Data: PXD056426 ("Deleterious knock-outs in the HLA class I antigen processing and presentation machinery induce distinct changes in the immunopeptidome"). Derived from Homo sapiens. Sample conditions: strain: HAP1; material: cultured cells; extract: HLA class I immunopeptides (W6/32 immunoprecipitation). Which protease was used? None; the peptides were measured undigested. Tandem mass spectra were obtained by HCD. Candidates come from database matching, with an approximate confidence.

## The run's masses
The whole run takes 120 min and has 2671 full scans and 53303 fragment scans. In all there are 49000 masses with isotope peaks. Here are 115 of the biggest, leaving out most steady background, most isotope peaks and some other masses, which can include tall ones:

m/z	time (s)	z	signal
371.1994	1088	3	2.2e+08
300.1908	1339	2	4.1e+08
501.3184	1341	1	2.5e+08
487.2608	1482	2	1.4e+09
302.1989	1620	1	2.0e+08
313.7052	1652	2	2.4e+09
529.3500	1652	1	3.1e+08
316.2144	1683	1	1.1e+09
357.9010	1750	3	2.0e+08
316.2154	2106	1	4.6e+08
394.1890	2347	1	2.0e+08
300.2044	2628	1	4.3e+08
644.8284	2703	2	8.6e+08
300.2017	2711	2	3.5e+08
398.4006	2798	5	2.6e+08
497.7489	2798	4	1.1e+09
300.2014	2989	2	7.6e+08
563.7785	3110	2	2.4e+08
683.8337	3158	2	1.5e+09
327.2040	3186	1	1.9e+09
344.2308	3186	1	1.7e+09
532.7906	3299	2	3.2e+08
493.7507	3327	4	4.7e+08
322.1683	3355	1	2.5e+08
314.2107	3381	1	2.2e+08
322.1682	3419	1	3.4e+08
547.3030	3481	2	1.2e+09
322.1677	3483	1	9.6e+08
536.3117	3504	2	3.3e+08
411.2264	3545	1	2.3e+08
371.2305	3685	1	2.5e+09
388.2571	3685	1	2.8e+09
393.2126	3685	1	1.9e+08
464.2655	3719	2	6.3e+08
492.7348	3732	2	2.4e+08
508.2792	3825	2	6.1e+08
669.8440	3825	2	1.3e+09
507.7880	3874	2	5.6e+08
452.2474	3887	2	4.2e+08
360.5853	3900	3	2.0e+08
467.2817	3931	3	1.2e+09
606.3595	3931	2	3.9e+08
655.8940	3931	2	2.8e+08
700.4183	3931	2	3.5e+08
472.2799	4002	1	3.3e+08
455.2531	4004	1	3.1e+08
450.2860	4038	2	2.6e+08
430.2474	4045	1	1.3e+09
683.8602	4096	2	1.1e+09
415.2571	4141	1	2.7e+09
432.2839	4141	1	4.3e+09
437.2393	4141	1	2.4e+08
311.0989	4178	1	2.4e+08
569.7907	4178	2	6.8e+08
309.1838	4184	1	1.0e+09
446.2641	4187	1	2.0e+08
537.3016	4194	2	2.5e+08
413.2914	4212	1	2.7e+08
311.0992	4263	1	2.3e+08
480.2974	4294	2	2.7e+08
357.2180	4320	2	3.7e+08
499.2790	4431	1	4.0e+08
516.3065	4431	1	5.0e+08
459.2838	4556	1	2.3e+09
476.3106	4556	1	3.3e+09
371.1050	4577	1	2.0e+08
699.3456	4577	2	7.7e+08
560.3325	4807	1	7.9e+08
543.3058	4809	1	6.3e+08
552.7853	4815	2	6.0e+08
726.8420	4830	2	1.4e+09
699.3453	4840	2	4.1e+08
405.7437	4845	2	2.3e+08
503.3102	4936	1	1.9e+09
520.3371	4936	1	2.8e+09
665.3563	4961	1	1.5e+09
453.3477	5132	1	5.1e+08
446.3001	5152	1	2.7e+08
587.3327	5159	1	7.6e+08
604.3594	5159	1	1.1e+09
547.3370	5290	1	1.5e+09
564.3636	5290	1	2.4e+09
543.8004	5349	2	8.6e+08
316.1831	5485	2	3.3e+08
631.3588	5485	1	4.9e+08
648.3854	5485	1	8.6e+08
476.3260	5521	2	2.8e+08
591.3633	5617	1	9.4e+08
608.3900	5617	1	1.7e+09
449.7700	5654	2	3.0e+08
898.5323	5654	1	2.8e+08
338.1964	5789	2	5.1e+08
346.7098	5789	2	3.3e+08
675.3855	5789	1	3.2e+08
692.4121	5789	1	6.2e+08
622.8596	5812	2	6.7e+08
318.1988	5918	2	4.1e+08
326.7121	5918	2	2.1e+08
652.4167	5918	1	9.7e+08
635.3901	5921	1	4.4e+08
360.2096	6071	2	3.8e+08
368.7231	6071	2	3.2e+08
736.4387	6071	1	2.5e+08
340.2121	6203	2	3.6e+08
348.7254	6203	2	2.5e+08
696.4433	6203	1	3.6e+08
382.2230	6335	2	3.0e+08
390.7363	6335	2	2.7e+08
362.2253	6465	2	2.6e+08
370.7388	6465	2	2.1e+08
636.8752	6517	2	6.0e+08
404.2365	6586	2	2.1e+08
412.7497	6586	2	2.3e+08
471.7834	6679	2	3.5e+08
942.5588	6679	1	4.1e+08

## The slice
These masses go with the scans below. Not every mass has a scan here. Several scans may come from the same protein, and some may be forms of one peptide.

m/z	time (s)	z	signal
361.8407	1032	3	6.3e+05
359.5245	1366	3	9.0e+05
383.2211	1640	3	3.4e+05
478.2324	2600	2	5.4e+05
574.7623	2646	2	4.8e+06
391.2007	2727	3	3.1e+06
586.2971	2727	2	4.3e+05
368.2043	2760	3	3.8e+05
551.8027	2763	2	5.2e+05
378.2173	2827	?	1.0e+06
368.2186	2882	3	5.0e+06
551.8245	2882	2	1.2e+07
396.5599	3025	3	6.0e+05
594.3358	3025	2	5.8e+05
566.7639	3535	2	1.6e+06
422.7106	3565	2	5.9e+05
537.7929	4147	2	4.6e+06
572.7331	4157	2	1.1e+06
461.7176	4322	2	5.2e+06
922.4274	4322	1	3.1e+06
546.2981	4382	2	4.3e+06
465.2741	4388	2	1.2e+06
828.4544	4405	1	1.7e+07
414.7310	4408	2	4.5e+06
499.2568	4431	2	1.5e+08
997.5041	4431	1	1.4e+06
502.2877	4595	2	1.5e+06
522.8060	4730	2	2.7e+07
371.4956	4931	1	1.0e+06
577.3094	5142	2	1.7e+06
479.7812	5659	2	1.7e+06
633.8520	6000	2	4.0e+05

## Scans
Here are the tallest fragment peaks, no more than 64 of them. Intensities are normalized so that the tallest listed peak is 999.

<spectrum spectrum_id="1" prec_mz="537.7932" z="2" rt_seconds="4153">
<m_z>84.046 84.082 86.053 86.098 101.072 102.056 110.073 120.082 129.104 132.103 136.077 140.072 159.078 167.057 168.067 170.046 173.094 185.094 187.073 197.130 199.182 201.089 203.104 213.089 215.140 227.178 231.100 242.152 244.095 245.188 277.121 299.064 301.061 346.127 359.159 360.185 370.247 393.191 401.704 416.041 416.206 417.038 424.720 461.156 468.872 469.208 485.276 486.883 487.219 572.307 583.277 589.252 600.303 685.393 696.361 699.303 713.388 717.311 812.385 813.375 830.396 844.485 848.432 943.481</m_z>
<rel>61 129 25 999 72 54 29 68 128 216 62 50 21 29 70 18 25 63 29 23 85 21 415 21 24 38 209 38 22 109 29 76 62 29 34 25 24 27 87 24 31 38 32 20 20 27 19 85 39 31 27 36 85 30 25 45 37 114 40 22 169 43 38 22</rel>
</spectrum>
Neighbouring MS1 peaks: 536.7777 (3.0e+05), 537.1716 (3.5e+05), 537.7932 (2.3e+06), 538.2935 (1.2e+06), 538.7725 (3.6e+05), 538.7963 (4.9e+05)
Match: TEDDKQLLL, confident
Protein: Gem-associated protein 5 (GEMIN5, Q8TEQ6)
Identified fragments: [(132.103, "y1+"), (245.188, "y2+"), (844.485, "y7+"), (231.100, "b2+"), (346.127, "b3+"), (461.156, "b4+"), (589.252, "b5+"), (717.311, "b6+"), (359.159, "b6++"), (830.396, "b7+"), (943.481, "b8+"), (227.178, "y2-H2O+"), (213.089, "b2-H2O+"), (699.303, "b6-H2O+"), (812.385, "b7-H2O+"), (813.375, "b7-NH3+"), (203.104, "a2+"), (242.152, "internal-QL"), (370.247, "internal-KQL"), (485.276, "internal-DKQL"), (487.219, "internal-DDKQ"), (84.046, "immonium E-H2O"), (84.082, "immonium K-NH3"), (86.098, "immonium L/I"), (101.072, "immonium Q"), (102.056, "immonium E")]

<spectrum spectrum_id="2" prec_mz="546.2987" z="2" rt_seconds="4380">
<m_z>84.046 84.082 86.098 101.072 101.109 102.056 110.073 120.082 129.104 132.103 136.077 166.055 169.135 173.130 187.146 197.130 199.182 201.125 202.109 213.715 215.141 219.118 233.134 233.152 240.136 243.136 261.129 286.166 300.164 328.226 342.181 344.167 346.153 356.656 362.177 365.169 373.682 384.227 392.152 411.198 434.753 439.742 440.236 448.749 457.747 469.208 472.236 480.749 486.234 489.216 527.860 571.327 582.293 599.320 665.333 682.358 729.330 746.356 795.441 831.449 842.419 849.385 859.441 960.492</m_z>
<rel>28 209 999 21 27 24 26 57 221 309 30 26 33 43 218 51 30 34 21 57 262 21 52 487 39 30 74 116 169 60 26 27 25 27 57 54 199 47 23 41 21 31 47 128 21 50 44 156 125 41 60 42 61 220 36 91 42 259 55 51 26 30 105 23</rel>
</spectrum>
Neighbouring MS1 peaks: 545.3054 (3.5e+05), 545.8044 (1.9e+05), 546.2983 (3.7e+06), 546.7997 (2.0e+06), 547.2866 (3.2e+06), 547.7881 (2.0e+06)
Match: KENNIM[Oxidation]ITL, confident
Protein: STE20-like serine/threonine-protein kinase (SLK, Q9H2G2)
Identified fragments: [(132.103, "y1+"), (233.152, "y2+"), (486.234, "b4+"), (599.320, "b5+"), (300.164, "b5++"), (746.356, "b6+"), (373.682, "b6++"), (859.441, "b7+"), (960.492, "b8+"), (480.749, "b8++"), (215.141, "y2-H2O+"), (328.226, "y3-H2O+"), (240.136, "b2-H2O+"), (469.208, "b4-NH3+"), (582.293, "b5-NH3+"), (682.358, "b6-CH4SO+"), (729.330, "b6-NH3+"), (365.169, "b6-NH3++"), (795.441, "b7-CH4SO+"), (842.419, "b7-NH3+"), (472.236, "b8-NH3++"), (101.109, "a1+"), (571.327, "a5+"), (831.449, "a7+"), (233.134, "internal-IM[Oxidation]-CO"), (261.129, "internal-IM[Oxidation]"), (342.181, "internal-NNI"), (344.167, "internal-M[Oxidation]IT-H2O"), (362.177, "internal-M[Oxidation]IT"), (489.216, "internal-NNIM[Oxidation]"), (84.046, "immonium E-H2O"), (84.082, "immonium K-NH3"), (86.098, "immonium L/I"), (102.056, "immonium E")]

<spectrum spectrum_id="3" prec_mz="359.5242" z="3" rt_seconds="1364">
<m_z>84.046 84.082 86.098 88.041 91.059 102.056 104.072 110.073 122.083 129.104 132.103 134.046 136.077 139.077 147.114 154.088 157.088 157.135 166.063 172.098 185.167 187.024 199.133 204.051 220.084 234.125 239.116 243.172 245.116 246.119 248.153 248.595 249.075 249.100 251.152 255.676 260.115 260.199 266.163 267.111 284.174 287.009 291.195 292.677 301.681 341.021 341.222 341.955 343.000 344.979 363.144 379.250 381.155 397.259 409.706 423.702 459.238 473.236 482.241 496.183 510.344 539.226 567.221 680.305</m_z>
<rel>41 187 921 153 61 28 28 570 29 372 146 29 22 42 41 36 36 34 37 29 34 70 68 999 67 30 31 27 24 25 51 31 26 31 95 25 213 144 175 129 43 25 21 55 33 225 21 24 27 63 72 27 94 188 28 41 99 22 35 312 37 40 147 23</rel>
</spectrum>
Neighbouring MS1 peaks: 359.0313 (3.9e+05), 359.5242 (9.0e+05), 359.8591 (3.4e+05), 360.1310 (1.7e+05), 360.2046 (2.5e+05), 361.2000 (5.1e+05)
Match: HENDAIHKI, confident
Protein: Tubulin delta chain (TUBD1, Q9UJT1)
Identified fragments: [(132.103, "y1+"), (260.199, "y2+"), (397.259, "y3+"), (199.133, "y3++"), (510.344, "y4+"), (255.676, "y4++"), (291.195, "y5++"), (267.111, "b2+"), (381.155, "b3+"), (496.183, "b4+"), (248.595, "b4++"), (567.221, "b5+"), (680.305, "b6+"), (473.236, "b8++"), (243.172, "y2-NH3+"), (379.250, "y3-H2O+"), (249.100, "b2-H2O+"), (363.144, "b3-H2O+"), (239.116, "a2+"), (539.226, "a5+"), (251.152, "internal-IH"), (266.163, "internal-HK"), (84.046, "immonium E-H2O"), (84.082, "immonium K-NH3"), (86.098, "immonium L/I"), (88.041, "immonium D"), (102.056, "immonium E"), (110.073, "immonium H")]

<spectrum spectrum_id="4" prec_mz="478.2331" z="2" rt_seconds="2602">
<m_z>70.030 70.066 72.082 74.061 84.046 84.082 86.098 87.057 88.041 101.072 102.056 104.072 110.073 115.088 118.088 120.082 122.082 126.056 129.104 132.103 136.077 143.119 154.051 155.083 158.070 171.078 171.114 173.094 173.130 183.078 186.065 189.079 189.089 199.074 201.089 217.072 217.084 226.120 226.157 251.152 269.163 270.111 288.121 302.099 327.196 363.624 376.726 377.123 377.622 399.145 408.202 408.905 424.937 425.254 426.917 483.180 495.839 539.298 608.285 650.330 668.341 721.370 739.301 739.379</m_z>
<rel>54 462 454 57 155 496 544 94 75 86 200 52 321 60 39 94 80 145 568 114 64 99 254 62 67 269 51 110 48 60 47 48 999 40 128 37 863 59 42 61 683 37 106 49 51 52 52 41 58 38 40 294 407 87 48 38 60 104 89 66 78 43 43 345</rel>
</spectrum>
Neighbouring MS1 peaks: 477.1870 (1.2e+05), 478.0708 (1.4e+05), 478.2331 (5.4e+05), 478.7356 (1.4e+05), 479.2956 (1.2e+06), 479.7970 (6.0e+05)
Match: SEAENGVHL, confident
Protein: Inactive histone-lysine N-methyltransferase 2E (KMT2E, Q8IZD2)
Identified fragments: [(132.103, "y1+"), (269.163, "y2+"), (425.254, "y4+"), (539.298, "y5+"), (668.341, "y6+"), (739.379, "y7+"), (217.084, "b2+"), (288.121, "b3+"), (251.152, "y2-H2O+"), (650.330, "y6-H2O+"), (721.370, "y7-H2O+"), (199.074, "b2-H2O+"), (270.111, "b3-H2O+"), (189.089, "a2+"), (173.094, "internal-EA-CO"), (183.078, "internal-EA-H2O"), (201.089, "internal-EA"), (408.202, "internal-NGVH"), (72.082, "immonium V"), (84.046, "immonium E-H2O"), (86.098, "immonium L/I"), (87.057, "immonium N"), (102.056, "immonium E"), (110.073, "immonium H")]

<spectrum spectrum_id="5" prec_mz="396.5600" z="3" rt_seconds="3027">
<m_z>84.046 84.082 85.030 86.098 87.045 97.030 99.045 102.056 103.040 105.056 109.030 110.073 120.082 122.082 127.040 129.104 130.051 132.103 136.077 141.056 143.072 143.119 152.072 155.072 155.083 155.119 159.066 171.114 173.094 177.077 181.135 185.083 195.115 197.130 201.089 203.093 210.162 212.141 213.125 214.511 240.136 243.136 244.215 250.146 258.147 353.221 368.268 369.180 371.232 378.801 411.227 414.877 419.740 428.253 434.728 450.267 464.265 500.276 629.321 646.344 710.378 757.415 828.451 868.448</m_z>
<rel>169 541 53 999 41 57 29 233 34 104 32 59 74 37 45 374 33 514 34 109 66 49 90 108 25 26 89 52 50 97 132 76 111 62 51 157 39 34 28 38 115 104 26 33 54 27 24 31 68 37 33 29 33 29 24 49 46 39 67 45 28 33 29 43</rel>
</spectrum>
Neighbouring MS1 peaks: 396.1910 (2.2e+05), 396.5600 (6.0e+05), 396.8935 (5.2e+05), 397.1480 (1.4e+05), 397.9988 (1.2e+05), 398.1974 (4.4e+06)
Match: KELEEKVAEL, confident
Protein: Band 4.1-like protein 2 (EPB41L2, O43491)
Identified fragments: [(132.103, "y1+"), (258.147, "b2+"), (371.232, "b3+"), (500.276, "b4+"), (629.321, "b5+"), (757.415, "b6+"), (464.265, "b8++"), (243.136, "y2-H2O+"), (240.136, "b2-H2O+"), (353.221, "b3-H2O+"), (419.740, "b7-H2O++"), (428.253, "internal-EKVA"), (84.046, "immonium E-H2O"), (84.082, "immonium K-NH3"), (86.098, "immonium L/I"), (102.056, "immonium E")]

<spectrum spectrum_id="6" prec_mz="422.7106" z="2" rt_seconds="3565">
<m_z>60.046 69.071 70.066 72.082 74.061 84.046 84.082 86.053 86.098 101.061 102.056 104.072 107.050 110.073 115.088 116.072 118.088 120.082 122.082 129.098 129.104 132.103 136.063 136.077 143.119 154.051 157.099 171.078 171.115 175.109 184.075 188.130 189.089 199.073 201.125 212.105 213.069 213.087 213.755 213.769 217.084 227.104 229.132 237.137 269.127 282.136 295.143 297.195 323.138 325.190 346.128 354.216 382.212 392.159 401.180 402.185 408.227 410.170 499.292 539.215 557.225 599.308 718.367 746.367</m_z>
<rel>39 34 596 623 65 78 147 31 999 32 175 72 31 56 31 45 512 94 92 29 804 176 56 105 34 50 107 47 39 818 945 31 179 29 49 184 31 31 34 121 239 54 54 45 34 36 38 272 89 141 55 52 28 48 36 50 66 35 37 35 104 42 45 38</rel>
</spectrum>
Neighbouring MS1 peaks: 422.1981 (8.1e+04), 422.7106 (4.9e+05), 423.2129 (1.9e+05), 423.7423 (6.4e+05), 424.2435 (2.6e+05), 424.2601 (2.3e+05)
Match: SEEPGGIGV, confident
Protein: 182 kDa tankyrase-1-binding protein (TNKS1BP1, Q9C0C2)
Identified fragments: [(118.088, "y1+"), (175.109, "y2+"), (499.292, "y6+"), (217.084, "b2+"), (346.128, "b3+"), (557.225, "b6+"), (157.099, "y2-H2O+"), (199.073, "b2-H2O+"), (539.215, "b6-H2O+"), (60.046, "a1+"), (189.089, "a2+"), (143.119, "internal-GI-CO"), (171.115, "internal-GI"), (212.105, "internal-PGG"), (227.104, "internal-EP"), (325.190, "internal-PGGI"), (382.212, "internal-PGGIG"), (70.066, "immonium P"), (72.082, "immonium V"), (84.046, "immonium E-H2O"), (86.098, "immonium L/I"), (102.056, "immonium E")]

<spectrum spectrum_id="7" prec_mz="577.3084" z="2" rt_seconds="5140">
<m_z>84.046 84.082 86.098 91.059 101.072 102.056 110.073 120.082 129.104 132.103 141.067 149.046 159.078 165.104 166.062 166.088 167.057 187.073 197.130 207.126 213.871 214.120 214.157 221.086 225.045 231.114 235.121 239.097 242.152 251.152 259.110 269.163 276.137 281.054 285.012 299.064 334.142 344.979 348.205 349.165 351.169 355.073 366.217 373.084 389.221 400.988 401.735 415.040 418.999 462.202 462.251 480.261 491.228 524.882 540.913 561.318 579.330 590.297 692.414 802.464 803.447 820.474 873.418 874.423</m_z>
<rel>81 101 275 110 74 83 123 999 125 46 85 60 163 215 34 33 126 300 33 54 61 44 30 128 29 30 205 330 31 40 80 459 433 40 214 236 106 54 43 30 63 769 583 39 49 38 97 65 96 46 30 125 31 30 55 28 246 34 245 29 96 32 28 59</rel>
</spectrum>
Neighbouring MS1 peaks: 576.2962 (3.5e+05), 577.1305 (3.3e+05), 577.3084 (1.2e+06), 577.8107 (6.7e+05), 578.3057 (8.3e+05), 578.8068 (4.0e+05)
Match: GEFQIVNPHL, confident
Protein: Ribonucleoside-diphosphate reductase large subunit (RRM1, P23921)
Identified fragments: [(132.103, "y1+"), (269.163, "y2+"), (366.217, "y3+"), (480.261, "y4+"), (579.330, "y5+"), (692.414, "y6+"), (820.474, "y7+"), (187.073, "b2+"), (334.142, "b3+"), (462.202, "b4+"), (251.152, "y2-H2O+"), (348.205, "y3-H2O+"), (462.251, "y4-H2O+"), (803.447, "y7-NH3+"), (159.078, "a2+"), (207.126, "internal-PH-CO"), (214.120, "internal-VN"), (214.157, "internal-QI-CO"), (235.121, "internal-PH"), (242.152, "internal-QI"), (276.137, "internal-FQ"), (349.165, "internal-NPH"), (389.221, "internal-FQI"), (84.046, "immonium E-H2O"), (86.098, "immonium L/I"), (101.072, "immonium Q"), (102.056, "immonium E"), (110.073, "immonium H"), (120.082, "immonium F")]

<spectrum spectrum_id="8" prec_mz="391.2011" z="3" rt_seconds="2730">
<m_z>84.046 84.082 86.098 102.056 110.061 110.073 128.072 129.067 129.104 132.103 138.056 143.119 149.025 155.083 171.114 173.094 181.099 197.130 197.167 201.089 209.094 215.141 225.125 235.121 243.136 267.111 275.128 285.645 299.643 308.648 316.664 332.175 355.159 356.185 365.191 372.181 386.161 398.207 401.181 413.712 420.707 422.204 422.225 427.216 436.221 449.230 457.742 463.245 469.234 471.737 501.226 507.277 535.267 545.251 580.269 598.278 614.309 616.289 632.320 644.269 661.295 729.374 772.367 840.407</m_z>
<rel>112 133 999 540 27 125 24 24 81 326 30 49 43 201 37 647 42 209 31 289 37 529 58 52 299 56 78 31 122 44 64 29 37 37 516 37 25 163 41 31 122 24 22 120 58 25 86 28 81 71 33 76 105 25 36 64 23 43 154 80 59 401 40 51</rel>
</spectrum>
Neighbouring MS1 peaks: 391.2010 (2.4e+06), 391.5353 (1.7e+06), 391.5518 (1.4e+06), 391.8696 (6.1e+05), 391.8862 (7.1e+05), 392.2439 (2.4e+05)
Match: AEIEPPHHEL, confident
Protein: STE20-like serine/threonine-protein kinase (SLK, Q9H2G2)
Identified fragments: [(132.103, "y1+"), (398.207, "y3+"), (535.267, "y4+"), (632.320, "y5+"), (316.664, "y5++"), (729.374, "y6+"), (365.191, "y6++"), (201.089, "b2+"), (243.136, "y2-H2O+"), (614.309, "y5-H2O+"), (356.185, "y6-H2O++"), (840.407, "y7-H2O+"), (420.707, "y7-H2O++"), (173.094, "a2+"), (235.121, "internal-PH"), (267.111, "internal-HE"), (275.128, "internal-HH"), (332.175, "internal-PPH"), (372.181, "internal-EIE"), (469.234, "internal-EIEP"), (501.226, "internal-PHHE"), (598.278, "internal-PPHHE"), (84.046, "immonium E-H2O"), (86.098, "immonium L/I"), (102.056, "immonium E"), (110.073, "immonium H")]

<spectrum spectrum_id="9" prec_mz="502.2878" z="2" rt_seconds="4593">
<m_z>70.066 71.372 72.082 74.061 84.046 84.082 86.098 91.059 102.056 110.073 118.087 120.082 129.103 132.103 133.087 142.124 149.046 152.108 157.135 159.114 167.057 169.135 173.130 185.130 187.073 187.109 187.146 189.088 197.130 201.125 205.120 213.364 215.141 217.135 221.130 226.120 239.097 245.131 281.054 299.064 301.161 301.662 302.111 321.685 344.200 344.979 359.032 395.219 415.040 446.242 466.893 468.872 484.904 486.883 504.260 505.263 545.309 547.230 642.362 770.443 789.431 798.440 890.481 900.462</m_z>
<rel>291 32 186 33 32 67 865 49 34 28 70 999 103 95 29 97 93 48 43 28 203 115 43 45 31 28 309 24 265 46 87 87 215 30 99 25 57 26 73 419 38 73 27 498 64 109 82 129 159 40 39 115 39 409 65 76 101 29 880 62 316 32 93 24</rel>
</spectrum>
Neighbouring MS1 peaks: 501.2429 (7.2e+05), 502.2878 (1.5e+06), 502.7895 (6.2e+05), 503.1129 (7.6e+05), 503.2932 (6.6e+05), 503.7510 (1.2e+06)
Match: LTFPVRDGV, confident
Protein: Zinc finger MIZ domain-containing protein 1 (ZMIZ1, Q9ULJ6) (or a close relative)
Identified fragments: [(118.087, "y1+"), (446.242, "y4+"), (545.309, "y5+"), (642.362, "y6+"), (321.685, "y6++"), (789.431, "y7+"), (395.219, "y7++"), (890.481, "y8+"), (215.141, "b2+"), (197.130, "b2-H2O+"), (344.200, "b3-H2O+"), (187.146, "a2+"), (217.135, "internal-FP-CO"), (245.131, "internal-FP"), (70.066, "immonium P"), (72.082, "immonium V"), (74.061, "immonium T"), (86.098, "immonium L/I"), (120.082, "immonium F")]

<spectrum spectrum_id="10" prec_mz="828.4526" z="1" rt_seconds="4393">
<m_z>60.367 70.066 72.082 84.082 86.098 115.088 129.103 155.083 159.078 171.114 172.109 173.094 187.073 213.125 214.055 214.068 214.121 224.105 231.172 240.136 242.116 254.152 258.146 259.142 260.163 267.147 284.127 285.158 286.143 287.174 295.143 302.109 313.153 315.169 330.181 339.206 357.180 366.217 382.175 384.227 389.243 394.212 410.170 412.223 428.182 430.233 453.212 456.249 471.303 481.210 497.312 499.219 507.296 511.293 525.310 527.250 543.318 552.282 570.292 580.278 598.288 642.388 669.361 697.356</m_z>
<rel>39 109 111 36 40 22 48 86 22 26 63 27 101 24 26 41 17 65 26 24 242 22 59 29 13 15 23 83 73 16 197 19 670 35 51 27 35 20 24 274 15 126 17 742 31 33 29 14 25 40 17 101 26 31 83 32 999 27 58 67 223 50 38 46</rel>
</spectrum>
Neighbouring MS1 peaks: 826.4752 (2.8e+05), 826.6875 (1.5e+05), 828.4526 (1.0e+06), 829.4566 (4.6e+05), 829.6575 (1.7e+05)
Match: GEVPGSAVL, confident
Protein: Peptidyl-prolyl cis-trans isomerase FKBP9 (FKBP9, O95302) (or a close relative)
Identified fragments: [(231.172, "y2+"), (389.243, "y4+"), (543.318, "y6+"), (642.388, "y7+"), (187.073, "b2+"), (286.143, "b3+"), (527.250, "b6+"), (598.288, "b7+"), (697.356, "b8+"), (525.310, "y6-H2O+"), (580.278, "b7-H2O+"), (159.078, "a2+"), (258.146, "a3+"), (570.292, "a7+"), (669.361, "a8+"), (224.105, "internal-PGS-H2O"), (242.116, "internal-PGS"), (254.152, "internal-VPG"), (313.153, "internal-PGSA"), (315.169, "internal-GSAV"), (412.223, "internal-PGSAV"), (70.066, "immonium P"), (72.082, "immonium V"), (86.098, "immonium L/I")]

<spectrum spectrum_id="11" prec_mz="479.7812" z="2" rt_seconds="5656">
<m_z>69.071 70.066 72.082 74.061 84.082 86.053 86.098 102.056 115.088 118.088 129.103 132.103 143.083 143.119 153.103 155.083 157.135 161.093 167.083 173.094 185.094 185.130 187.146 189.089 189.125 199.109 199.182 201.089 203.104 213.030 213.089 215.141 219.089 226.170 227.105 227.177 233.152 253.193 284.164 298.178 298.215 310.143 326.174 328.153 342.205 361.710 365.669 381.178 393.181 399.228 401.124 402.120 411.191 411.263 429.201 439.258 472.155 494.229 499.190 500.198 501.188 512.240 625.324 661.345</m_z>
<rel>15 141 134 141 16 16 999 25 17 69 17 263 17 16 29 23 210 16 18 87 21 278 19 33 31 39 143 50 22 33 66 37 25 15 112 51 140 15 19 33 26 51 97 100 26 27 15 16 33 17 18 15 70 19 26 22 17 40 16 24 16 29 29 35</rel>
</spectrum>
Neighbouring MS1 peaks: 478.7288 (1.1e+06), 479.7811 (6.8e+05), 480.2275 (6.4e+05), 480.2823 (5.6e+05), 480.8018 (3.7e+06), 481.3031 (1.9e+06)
Match: none found

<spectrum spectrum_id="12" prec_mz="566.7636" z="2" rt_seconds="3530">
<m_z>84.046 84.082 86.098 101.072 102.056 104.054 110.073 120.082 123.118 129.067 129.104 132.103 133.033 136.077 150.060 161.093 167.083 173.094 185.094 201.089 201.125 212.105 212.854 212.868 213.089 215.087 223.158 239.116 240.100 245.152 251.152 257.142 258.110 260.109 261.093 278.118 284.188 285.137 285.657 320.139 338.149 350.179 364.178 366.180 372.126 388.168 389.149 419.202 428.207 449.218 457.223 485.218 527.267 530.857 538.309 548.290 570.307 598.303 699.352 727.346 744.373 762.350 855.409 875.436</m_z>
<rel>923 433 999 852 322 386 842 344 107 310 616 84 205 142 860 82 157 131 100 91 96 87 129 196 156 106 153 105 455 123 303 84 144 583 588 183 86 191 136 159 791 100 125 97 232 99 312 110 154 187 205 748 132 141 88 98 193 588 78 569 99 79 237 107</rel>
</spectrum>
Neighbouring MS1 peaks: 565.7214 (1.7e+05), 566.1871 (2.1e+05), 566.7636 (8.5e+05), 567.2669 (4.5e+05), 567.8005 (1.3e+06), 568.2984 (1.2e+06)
Match: AEHFLEQQM, confident
Protein: T-complex protein 1 subunit gamma (CCT3, P49368)
Identified fragments: [(150.060, "y1+"), (278.118, "y2+"), (201.089, "b2+"), (338.149, "b3+"), (485.218, "b4+"), (598.303, "b5+"), (727.346, "b6+"), (364.178, "b6++"), (855.409, "b7+"), (428.207, "b7++"), (260.109, "y2-H2O+"), (261.093, "y2-NH3+"), (388.168, "y3-H2O+"), (389.149, "y3-NH3+"), (320.139, "b3-H2O+"), (419.202, "b7-H2O++"), (173.094, "a2+"), (457.223, "a4+"), (570.307, "a5+"), (699.352, "a6+"), (240.100, "internal-EQ-H2O"), (257.142, "internal-HF-CO"), (258.110, "internal-EQ"), (285.137, "internal-HF"), (527.267, "internal-EHFL"), (84.046, "immonium E-H2O"), (86.098, "immonium L/I"), (101.072, "immonium Q"), (102.056, "immonium E"), (104.054, "immonium M"), (110.073, "immonium H"), (120.082, "immonium F")]

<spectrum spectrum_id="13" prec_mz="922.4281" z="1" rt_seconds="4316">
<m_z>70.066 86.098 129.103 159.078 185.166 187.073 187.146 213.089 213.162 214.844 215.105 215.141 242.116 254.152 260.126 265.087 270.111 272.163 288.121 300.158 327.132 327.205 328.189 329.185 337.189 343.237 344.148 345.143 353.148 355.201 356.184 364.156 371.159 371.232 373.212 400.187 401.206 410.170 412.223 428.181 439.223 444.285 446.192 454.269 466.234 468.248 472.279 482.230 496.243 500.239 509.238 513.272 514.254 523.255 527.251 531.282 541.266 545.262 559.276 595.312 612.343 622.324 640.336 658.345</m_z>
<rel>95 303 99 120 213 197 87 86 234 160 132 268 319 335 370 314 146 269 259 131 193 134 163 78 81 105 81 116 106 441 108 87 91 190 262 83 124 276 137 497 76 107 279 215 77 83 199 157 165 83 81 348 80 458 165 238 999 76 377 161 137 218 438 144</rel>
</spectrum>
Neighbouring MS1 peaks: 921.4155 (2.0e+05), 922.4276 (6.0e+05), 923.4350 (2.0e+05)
Match: GETGTLVDM, confident
Protein: T-complex protein 1 subunit gamma (CCT3, P49368)
Identified fragments: [(265.087, "y2+"), (364.156, "y3+"), (187.073, "b2+"), (288.121, "b3+"), (345.143, "b4+"), (446.192, "b5+"), (559.276, "b6+"), (658.345, "b7+"), (327.132, "b4-H2O+"), (428.181, "b5-H2O+"), (541.266, "b6-H2O+"), (640.336, "b7-H2O+"), (159.078, "a2+"), (260.126, "a3+"), (531.282, "a6+"), (254.152, "internal-GTL-H2O"), (272.163, "internal-GTL"), (328.189, "internal-LVD"), (371.232, "internal-GTLV"), (373.212, "internal-TGTL"), (86.098, "immonium L/I")]

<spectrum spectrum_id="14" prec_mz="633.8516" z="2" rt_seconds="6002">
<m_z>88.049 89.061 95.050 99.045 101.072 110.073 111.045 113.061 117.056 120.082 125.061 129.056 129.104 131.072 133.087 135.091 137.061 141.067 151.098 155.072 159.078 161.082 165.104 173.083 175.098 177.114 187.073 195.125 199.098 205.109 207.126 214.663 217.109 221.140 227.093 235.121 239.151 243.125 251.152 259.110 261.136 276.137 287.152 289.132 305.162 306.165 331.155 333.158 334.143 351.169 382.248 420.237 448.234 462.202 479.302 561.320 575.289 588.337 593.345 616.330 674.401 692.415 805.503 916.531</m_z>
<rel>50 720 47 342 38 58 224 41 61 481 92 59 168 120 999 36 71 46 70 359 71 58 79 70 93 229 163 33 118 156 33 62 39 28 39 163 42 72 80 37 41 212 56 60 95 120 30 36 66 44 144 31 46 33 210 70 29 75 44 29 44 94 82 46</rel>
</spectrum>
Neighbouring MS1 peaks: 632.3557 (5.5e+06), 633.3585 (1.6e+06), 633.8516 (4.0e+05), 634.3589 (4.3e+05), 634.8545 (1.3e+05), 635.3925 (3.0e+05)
Against scan 7, this peptide measures about 113.09 Da heavier. The peaks in common include that scan's b2+, b3+ and b4+. Shifted by that mass: that scan's y2+ to 382.248 (y3+ here), y3+ to 479.302 (y4+ here), y4+ to 593.345 (y5+ here), y5+ to 692.415 (y6+ here), y6+ to 805.503 (y7+ here).
Match: GEFQIVNPHLL, confident
Protein: Ribonucleoside-diphosphate reductase large subunit (RRM1, P23921)
Identified fragments: [(382.248, "y3+"), (479.302, "y4+"), (593.345, "y5+"), (692.415, "y6+"), (805.503, "y7+"), (187.073, "b2+"), (334.143, "b3+"), (462.202, "b4+"), (575.289, "b5+"), (916.531, "y8-NH3+"), (159.078, "a2+"), (448.234, "internal-VNPH"), (101.072, "immonium Q"), (110.073, "immonium H"), (120.082, "immonium F")]

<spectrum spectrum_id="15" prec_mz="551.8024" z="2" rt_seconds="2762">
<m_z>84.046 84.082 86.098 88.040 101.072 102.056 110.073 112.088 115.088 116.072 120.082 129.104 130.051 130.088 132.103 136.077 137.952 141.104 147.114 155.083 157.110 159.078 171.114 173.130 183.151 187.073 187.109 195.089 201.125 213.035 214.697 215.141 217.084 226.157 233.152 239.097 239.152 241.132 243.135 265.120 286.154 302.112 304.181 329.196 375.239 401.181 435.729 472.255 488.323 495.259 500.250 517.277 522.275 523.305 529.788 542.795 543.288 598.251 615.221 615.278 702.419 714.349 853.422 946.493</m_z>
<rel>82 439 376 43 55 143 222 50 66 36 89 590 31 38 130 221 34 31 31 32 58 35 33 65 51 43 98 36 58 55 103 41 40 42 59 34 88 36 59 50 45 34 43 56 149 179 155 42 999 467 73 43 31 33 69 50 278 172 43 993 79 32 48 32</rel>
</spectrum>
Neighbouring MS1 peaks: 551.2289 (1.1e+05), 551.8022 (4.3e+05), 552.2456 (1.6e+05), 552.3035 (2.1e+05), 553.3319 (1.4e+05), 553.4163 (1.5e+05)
Match: REDVDVRTL, confident
Protein: tRNA pseudouridine synthase Pus10 (PUS10, Q3MIT2)
Identified fragments: [(132.103, "y1+"), (233.152, "y2+"), (488.323, "y4+"), (702.419, "y6+"), (946.493, "y8+"), (286.154, "b2+"), (401.181, "b3+"), (500.250, "b4+"), (615.278, "b5+"), (714.349, "b6+"), (435.729, "b7++"), (215.141, "y2-H2O+"), (598.251, "b5-NH3+"), (853.422, "b7-NH3+"), (472.255, "a4+"), (542.795, "precursor-H2O++"), (543.288, "precursor-NH3++"), (84.046, "immonium E-H2O"), (86.098, "immonium L/I"), (88.040, "immonium D"), (102.056, "immonium E"), (112.088, "immonium R-NH3")]

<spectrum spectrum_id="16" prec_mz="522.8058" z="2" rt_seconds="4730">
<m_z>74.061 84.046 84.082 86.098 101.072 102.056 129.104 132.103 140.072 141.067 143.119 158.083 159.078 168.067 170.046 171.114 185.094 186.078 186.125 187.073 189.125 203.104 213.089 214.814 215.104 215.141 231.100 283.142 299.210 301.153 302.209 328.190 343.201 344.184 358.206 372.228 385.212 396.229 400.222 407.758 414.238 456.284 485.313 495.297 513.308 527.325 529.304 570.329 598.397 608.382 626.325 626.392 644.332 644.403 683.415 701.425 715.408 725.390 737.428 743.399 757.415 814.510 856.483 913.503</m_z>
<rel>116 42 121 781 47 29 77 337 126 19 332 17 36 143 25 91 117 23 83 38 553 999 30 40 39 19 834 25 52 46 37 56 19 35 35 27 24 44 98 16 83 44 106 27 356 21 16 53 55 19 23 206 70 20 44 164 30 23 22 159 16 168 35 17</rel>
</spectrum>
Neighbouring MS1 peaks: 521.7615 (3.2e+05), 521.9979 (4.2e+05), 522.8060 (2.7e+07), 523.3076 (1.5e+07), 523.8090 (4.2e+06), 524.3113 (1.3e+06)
Match: TEIGKDVIGL, confident
Protein: Coatomer subunit alpha (COPA, P53621)
Identified fragments: [(132.103, "y1+"), (189.125, "y2+"), (302.209, "y3+"), (644.403, "y6+"), (701.425, "y7+"), (814.510, "y8+"), (407.758, "y8++"), (231.100, "b2+"), (344.184, "b3+"), (529.304, "b5+"), (644.332, "b6+"), (743.399, "b7+"), (856.483, "b8+"), (913.503, "b9+"), (171.114, "y2-H2O+"), (626.392, "y6-H2O+"), (683.415, "y7-H2O+"), (213.089, "b2-H2O+"), (626.325, "b6-H2O+"), (725.390, "b7-H2O+"), (74.061, "a1+"), (203.104, "a2+"), (715.408, "a7+"), (186.125, "internal-GK"), (215.104, "internal-DV"), (299.210, "internal-IGK"), (301.153, "internal-GKD"), (328.190, "internal-DVI"), (343.201, "internal-KDV"), (385.212, "internal-DVIG"), (400.222, "internal-GKDV"), (414.238, "internal-IGKD"), (456.284, "internal-KDVI"), (84.046, "immonium E-H2O"), (84.082, "immonium K-NH3"), (86.098, "immonium L/I"), (102.056, "immonium E")]

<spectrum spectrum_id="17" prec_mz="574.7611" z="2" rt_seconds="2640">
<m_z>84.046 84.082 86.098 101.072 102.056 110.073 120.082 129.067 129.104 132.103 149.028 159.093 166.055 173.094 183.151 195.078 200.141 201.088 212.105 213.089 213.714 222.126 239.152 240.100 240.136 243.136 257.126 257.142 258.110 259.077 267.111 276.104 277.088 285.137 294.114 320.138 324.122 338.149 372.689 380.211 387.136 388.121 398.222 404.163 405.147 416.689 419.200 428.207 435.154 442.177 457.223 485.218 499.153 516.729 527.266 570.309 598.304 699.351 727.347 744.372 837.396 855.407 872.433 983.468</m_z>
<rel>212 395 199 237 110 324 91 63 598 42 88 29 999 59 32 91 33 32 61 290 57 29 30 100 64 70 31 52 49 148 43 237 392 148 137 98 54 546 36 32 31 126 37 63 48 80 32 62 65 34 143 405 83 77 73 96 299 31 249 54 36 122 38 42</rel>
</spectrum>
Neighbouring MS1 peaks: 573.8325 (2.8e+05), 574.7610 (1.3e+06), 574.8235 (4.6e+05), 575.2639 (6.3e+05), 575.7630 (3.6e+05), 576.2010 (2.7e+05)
Relative to scan 12, the neutral mass is about 16.00 Da heavier. The peaks in common include that scan's b2+, b3+, b4+, b5+, b6+, b7+ and b7++. Shifted by that mass: scan 12's y1+ to 166.055, y2+ to 294.114.
Match: AEHFLEQQM[Oxidation], confident
Protein: T-complex protein 1 subunit gamma (CCT3, P49368)
Identified fragments: [(166.055, "y1+"), (294.114, "y2+"), (201.088, "b2+"), (338.149, "b3+"), (485.218, "b4+"), (598.304, "b5+"), (727.347, "b6+"), (855.407, "b7+"), (428.207, "b7++"), (983.468, "b8+"), (276.104, "y2-H2O+"), (277.088, "y2-NH3+"), (404.163, "y3-H2O+"), (405.147, "y3-NH3+"), (320.138, "b3-H2O+"), (837.396, "b7-H2O+"), (419.200, "b7-H2O++"), (173.094, "a2+"), (457.223, "a4+"), (570.309, "a5+"), (699.351, "a6+"), (240.100, "internal-EQ-H2O"), (243.136, "internal-LE"), (257.126, "internal-QQ"), (257.142, "internal-HF-CO"), (258.110, "internal-EQ"), (267.111, "internal-EH"), (285.137, "internal-HF"), (398.222, "internal-HFL"), (527.266, "internal-EHFL"), (84.046, "immonium E-H2O"), (86.098, "immonium L/I"), (101.072, "immonium Q"), (102.056, "immonium E"), (110.073, "immonium H"), (120.082, "immonium F")]

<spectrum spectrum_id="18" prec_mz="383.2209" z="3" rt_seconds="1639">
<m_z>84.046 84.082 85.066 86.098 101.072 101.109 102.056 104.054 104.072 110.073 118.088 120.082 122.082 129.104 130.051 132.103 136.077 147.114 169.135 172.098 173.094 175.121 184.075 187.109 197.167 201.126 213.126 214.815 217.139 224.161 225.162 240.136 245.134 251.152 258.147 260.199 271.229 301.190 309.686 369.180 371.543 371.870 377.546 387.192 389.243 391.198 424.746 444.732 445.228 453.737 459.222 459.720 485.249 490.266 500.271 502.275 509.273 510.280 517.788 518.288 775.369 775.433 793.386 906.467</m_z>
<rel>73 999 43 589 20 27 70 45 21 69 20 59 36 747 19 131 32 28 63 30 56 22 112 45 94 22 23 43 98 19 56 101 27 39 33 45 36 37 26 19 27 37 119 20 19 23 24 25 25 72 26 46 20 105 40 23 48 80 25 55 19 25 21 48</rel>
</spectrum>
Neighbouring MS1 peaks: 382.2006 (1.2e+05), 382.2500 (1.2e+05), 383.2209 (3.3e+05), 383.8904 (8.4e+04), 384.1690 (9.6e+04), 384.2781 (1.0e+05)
Match: KLMEKEEKL, confident
Protein: Inositol 1,4,5-trisphosphate-gated calcium channel ITPR2 (ITPR2, Q14571)
Identified fragments: [(132.103, "y1+"), (260.199, "y2+"), (389.243, "y3+"), (518.288, "y4+"), (775.433, "y6+"), (906.467, "y7+"), (453.737, "y7++"), (510.280, "y8++"), (502.275, "b4+"), (444.732, "b7++"), (500.271, "y4-H2O+"), (445.228, "y7-NH3++"), (225.162, "b2-NH3+"), (485.249, "b4-NH3+"), (101.109, "a1+"), (377.546, "precursor-NH3+++"), (369.180, "internal-EKE-H2O"), (387.192, "internal-EKE"), (84.046, "immonium E-H2O"), (84.082, "immonium K-NH3"), (86.098, "immonium L/I"), (102.056, "immonium E"), (104.054, "immonium M")]

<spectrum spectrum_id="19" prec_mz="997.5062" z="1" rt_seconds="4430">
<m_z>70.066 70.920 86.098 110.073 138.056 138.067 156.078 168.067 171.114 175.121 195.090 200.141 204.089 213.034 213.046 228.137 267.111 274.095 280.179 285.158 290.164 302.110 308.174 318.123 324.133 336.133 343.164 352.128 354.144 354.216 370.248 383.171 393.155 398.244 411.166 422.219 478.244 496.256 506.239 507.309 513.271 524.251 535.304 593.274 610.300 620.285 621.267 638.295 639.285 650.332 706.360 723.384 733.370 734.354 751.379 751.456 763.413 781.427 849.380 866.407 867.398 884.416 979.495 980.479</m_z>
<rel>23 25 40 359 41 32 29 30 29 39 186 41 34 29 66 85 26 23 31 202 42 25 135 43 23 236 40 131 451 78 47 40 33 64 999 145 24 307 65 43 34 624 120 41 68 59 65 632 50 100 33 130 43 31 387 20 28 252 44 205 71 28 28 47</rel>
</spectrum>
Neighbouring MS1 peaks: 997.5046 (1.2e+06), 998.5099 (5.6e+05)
Match: SEHGINIDL, confident
Protein: Protein SON (SON, P18583)
Identified fragments: [(781.427, "y7+"), (354.144, "b3+"), (411.166, "b4+"), (524.251, "b5+"), (638.295, "b6+"), (751.379, "b7+"), (866.407, "b8+"), (763.413, "y7-H2O+"), (393.155, "b4-H2O+"), (506.239, "b5-H2O+"), (620.285, "b6-H2O+"), (621.267, "b6-NH3+"), (733.370, "b7-H2O+"), (734.354, "b7-NH3+"), (849.380, "b8-NH3+"), (383.171, "a4+"), (496.256, "a5+"), (610.300, "a6+"), (723.384, "a7+"), (979.495, "precursor-H2O+"), (980.479, "precursor-NH3+"), (171.114, "internal-GI"), (195.090, "internal-HG"), (200.141, "internal-IN-CO"), (228.137, "internal-IN"), (267.111, "internal-EH"), (285.158, "internal-GIN"), (308.174, "internal-HGI"), (324.133, "internal-EHG"), (343.164, "internal-NID"), (398.244, "internal-GINI"), (422.219, "internal-HGIN"), (86.098, "immonium L/I"), (110.073, "immonium H"), (867.398, "b8+ M+1")]

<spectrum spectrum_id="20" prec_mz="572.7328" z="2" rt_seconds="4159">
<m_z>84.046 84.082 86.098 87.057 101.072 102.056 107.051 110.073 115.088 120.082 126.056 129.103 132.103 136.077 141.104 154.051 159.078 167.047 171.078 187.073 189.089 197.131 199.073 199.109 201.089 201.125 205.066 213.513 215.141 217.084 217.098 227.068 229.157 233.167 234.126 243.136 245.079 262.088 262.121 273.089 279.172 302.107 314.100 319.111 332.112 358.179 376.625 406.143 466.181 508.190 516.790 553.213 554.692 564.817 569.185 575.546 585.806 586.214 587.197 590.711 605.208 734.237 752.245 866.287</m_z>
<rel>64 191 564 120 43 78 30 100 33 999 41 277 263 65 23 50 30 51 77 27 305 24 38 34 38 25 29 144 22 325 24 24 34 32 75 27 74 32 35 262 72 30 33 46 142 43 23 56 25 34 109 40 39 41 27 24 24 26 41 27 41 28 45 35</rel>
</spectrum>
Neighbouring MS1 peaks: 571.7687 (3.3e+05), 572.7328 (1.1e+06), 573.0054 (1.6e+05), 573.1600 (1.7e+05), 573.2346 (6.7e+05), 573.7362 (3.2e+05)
Match: SEDESGM[Oxidation]NFL, confident
Protein: Cell division cycle-associated protein 7 (CDCA7, Q9BWT1)
Identified fragments: [(132.103, "y1+"), (279.172, "y2+"), (217.084, "b2+"), (332.112, "b3+"), (605.208, "b6+"), (752.245, "b7+"), (866.287, "b8+"), (199.073, "b2-H2O+"), (314.100, "b3-H2O+"), (587.197, "b6-H2O+"), (734.237, "b7-H2O+"), (189.089, "a2+"), (205.066, "internal-GM[Oxidation]"), (227.068, "internal-ED-H2O"), (234.126, "internal-NF-CO"), (245.079, "internal-ED"), (262.088, "internal-M[Oxidation]N"), (262.121, "internal-NF"), (319.111, "internal-GM[Oxidation]N"), (406.143, "internal-SGM[Oxidation]N"), (466.181, "internal-GM[Oxidation]NF"), (84.046, "immonium E-H2O"), (86.098, "immonium L/I"), (87.057, "immonium N"), (102.056, "immonium E"), (120.082, "immonium F")]

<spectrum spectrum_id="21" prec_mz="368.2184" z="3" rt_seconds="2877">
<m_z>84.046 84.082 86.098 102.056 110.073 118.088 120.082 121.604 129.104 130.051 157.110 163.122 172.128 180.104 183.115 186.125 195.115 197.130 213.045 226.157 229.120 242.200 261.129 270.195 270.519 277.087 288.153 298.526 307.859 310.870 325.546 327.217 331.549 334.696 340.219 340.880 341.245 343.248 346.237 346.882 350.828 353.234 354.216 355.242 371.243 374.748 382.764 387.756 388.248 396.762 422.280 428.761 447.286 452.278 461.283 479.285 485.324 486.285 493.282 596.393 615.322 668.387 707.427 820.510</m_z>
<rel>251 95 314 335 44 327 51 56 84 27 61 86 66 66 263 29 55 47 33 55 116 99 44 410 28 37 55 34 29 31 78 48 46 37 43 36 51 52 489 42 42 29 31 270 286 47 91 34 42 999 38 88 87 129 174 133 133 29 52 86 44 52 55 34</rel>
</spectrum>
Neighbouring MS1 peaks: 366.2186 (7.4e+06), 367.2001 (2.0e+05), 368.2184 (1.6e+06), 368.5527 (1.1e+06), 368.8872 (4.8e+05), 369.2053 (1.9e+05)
Match: RLTPKLM[Oxidation]EV, confident
Protein: Eukaryotic translation initiation factor 3 subunit H (EIF3H, O15372)
Identified fragments: [(118.088, "y1+"), (270.195, "b2+"), (371.243, "b3+"), (186.125, "b3++"), (596.393, "b5+"), (355.242, "b6++"), (428.761, "b7++"), (493.282, "b8++"), (229.120, "y2-H2O+"), (353.234, "b3-H2O+"), (354.216, "b3-NH3+"), (346.237, "b6-H2O++"), (242.200, "a2+"), (343.248, "a3+"), (346.882, "precursor-CH4SO+++"), (486.285, "internal-PKLM[Oxidation]"), (615.322, "internal-PKLM[Oxidation]E"), (84.046, "immonium E-H2O"), (84.082, "immonium K-NH3"), (86.098, "immonium L/I"), (102.056, "immonium E")]

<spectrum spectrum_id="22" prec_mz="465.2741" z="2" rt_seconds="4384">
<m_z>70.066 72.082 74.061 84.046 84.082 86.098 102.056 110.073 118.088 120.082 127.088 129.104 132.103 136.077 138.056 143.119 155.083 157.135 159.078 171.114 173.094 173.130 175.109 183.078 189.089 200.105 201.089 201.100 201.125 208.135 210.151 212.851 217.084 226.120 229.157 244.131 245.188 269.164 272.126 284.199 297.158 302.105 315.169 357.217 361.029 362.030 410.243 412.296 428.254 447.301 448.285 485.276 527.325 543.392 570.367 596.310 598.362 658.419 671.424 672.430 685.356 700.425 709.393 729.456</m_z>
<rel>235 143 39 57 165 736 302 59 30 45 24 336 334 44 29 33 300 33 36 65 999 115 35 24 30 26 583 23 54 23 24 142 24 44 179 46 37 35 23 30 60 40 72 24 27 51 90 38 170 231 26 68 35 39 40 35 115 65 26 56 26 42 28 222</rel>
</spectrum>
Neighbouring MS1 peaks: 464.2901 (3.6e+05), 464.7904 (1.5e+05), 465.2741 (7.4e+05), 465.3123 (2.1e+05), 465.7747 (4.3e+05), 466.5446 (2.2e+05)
Match: AEADKIGLL, confident
Protein: Metalloendopeptidase OMA1, mitochondrial (OMA1, Q96E52)
Identified fragments: [(132.103, "y1+"), (245.188, "y2+"), (543.392, "y5+"), (658.419, "y6+"), (729.456, "y7+"), (201.089, "b2+"), (272.126, "b3+"), (685.356, "b7+"), (284.199, "y3-H2O+"), (183.078, "b2-H2O+"), (173.094, "a2+"), (244.131, "a3+"), (143.119, "internal-IG-CO"), (171.114, "internal-IG"), (315.169, "internal-ADK"), (357.217, "internal-DKI"), (412.296, "internal-KIGL"), (428.254, "internal-ADKI"), (84.046, "immonium E-H2O"), (84.082, "immonium K-NH3"), (86.098, "immonium L/I"), (102.056, "immonium E")]

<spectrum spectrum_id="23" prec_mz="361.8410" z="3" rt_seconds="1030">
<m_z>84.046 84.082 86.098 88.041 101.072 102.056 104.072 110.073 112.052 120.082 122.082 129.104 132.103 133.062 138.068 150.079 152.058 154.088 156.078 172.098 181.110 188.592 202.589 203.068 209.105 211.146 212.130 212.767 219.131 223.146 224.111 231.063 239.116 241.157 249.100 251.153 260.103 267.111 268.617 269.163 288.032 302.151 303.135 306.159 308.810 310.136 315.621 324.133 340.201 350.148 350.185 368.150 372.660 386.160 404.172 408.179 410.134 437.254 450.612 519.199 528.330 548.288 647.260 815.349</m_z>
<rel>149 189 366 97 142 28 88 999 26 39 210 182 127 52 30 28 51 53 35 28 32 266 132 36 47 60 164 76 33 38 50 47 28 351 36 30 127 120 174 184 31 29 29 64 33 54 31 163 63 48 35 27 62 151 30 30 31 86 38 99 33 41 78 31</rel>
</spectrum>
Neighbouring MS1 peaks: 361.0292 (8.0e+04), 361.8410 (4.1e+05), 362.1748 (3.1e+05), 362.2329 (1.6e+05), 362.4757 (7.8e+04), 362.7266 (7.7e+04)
Match: HEHDQPAHL, confident
Protein: Electron transfer flavoprotein-ubiquinone oxidoreductase, mitochondrial (ETFDH, Q16134)
Identified fragments: [(132.103, "y1+"), (269.163, "y2+"), (340.201, "y3+"), (437.254, "y4+"), (219.131, "y4++"), (267.111, "b2+"), (404.172, "b3+"), (202.589, "b3++"), (519.199, "b4+"), (260.103, "b4++"), (647.260, "b5+"), (324.133, "b5++"), (372.660, "b6++"), (815.349, "b7+"), (408.179, "b7++"), (251.153, "y2-H2O+"), (548.288, "y5-NH3+"), (249.100, "b2-H2O+"), (386.160, "b3-H2O+"), (315.621, "b5-NH3++"), (239.116, "a2+"), (181.110, "internal-AH-CO"), (209.105, "internal-AH"), (306.159, "internal-PAH"), (84.046, "immonium E-H2O"), (86.098, "immonium L/I"), (88.041, "immonium D"), (101.072, "immonium Q"), (102.056, "immonium E"), (110.073, "immonium H")]

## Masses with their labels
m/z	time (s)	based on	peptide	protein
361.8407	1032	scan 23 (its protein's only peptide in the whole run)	HEHDQPAHL	ETFDH (rests on one peptide)
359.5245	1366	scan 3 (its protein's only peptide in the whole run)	HENDAIHKI	TUBD1 (rests on one peptide)
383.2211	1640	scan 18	KLMEKEEKL	ITPR2
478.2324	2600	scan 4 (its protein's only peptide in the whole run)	SEAENGVHL	KMT2E (rests on one peptide)
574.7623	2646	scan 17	AEHFLEQQM[Oxidation]	CCT3
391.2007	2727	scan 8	AEIEPPHHEL	SLK
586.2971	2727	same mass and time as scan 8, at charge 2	AEIEPPHHEL	SLK
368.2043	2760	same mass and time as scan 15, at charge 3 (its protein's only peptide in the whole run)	REDVDVRTL	PUS10 (rests on one peptide)
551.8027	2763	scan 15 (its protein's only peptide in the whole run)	REDVDVRTL	PUS10 (rests on one peptide)
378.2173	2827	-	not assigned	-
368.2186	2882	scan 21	RLTPKLM[Oxidation]EV	EIF3H
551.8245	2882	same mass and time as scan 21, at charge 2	RLTPKLM[Oxidation]EV	EIF3H
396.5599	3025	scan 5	KELEEKVAEL	EPB41L2
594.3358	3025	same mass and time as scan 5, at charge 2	KELEEKVAEL	EPB41L2
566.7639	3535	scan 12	AEHFLEQQM	CCT3
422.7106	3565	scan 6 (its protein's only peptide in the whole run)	SEEPGGIGV	TNKS1BP1 (rests on one peptide)
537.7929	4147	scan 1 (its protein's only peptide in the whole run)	TEDDKQLLL	GEMIN5 (rests on one peptide)
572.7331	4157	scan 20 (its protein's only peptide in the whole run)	SEDESGM[Oxidation]NFL	CDCA7 (rests on one peptide)
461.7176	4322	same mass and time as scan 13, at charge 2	GETGTLVDM	CCT3
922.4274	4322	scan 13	GETGTLVDM	CCT3
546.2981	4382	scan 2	KENNIM[Oxidation]ITL	SLK
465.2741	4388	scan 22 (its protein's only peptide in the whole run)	AEADKIGLL	OMA1 (rests on one peptide)
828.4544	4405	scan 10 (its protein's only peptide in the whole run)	GEVPGSAVL	FKBP9 (or a close relative) (rests on one peptide)
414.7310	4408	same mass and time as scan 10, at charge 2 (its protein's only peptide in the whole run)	GEVPGSAVL	FKBP9 (or a close relative) (rests on one peptide)
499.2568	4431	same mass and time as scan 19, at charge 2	SEHGINIDL	SON
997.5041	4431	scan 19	SEHGINIDL	SON
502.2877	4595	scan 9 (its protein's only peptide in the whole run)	LTFPVRDGV	ZMIZ1 (or a close relative) (rests on one peptide)
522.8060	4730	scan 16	TEIGKDVIGL	COPA
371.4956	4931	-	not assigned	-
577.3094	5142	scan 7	GEFQIVNPHL	RRM1
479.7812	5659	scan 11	not assigned	-
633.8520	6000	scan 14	GEFQIVNPHLL	RRM1

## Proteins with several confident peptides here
- Scans 2 and 8: 2 peptides of STE20-like serine/threonine-protein kinase (SLK, Q9H2G2). These scans cover residues 229-238 and 451-459 of its 1235 residues.
- Scans 7 and 14: 2 peptides of Ribonucleoside-diphosphate reductase large subunit (RRM1, P23921). These scans cover residues 632-642 of its 792 residues.
- Scans 12, 13 and 17: 2 peptides of T-complex protein 1 subunit gamma (CCT3, P49368). These scans cover residues 109-117 and 482-490 of its 545 residues.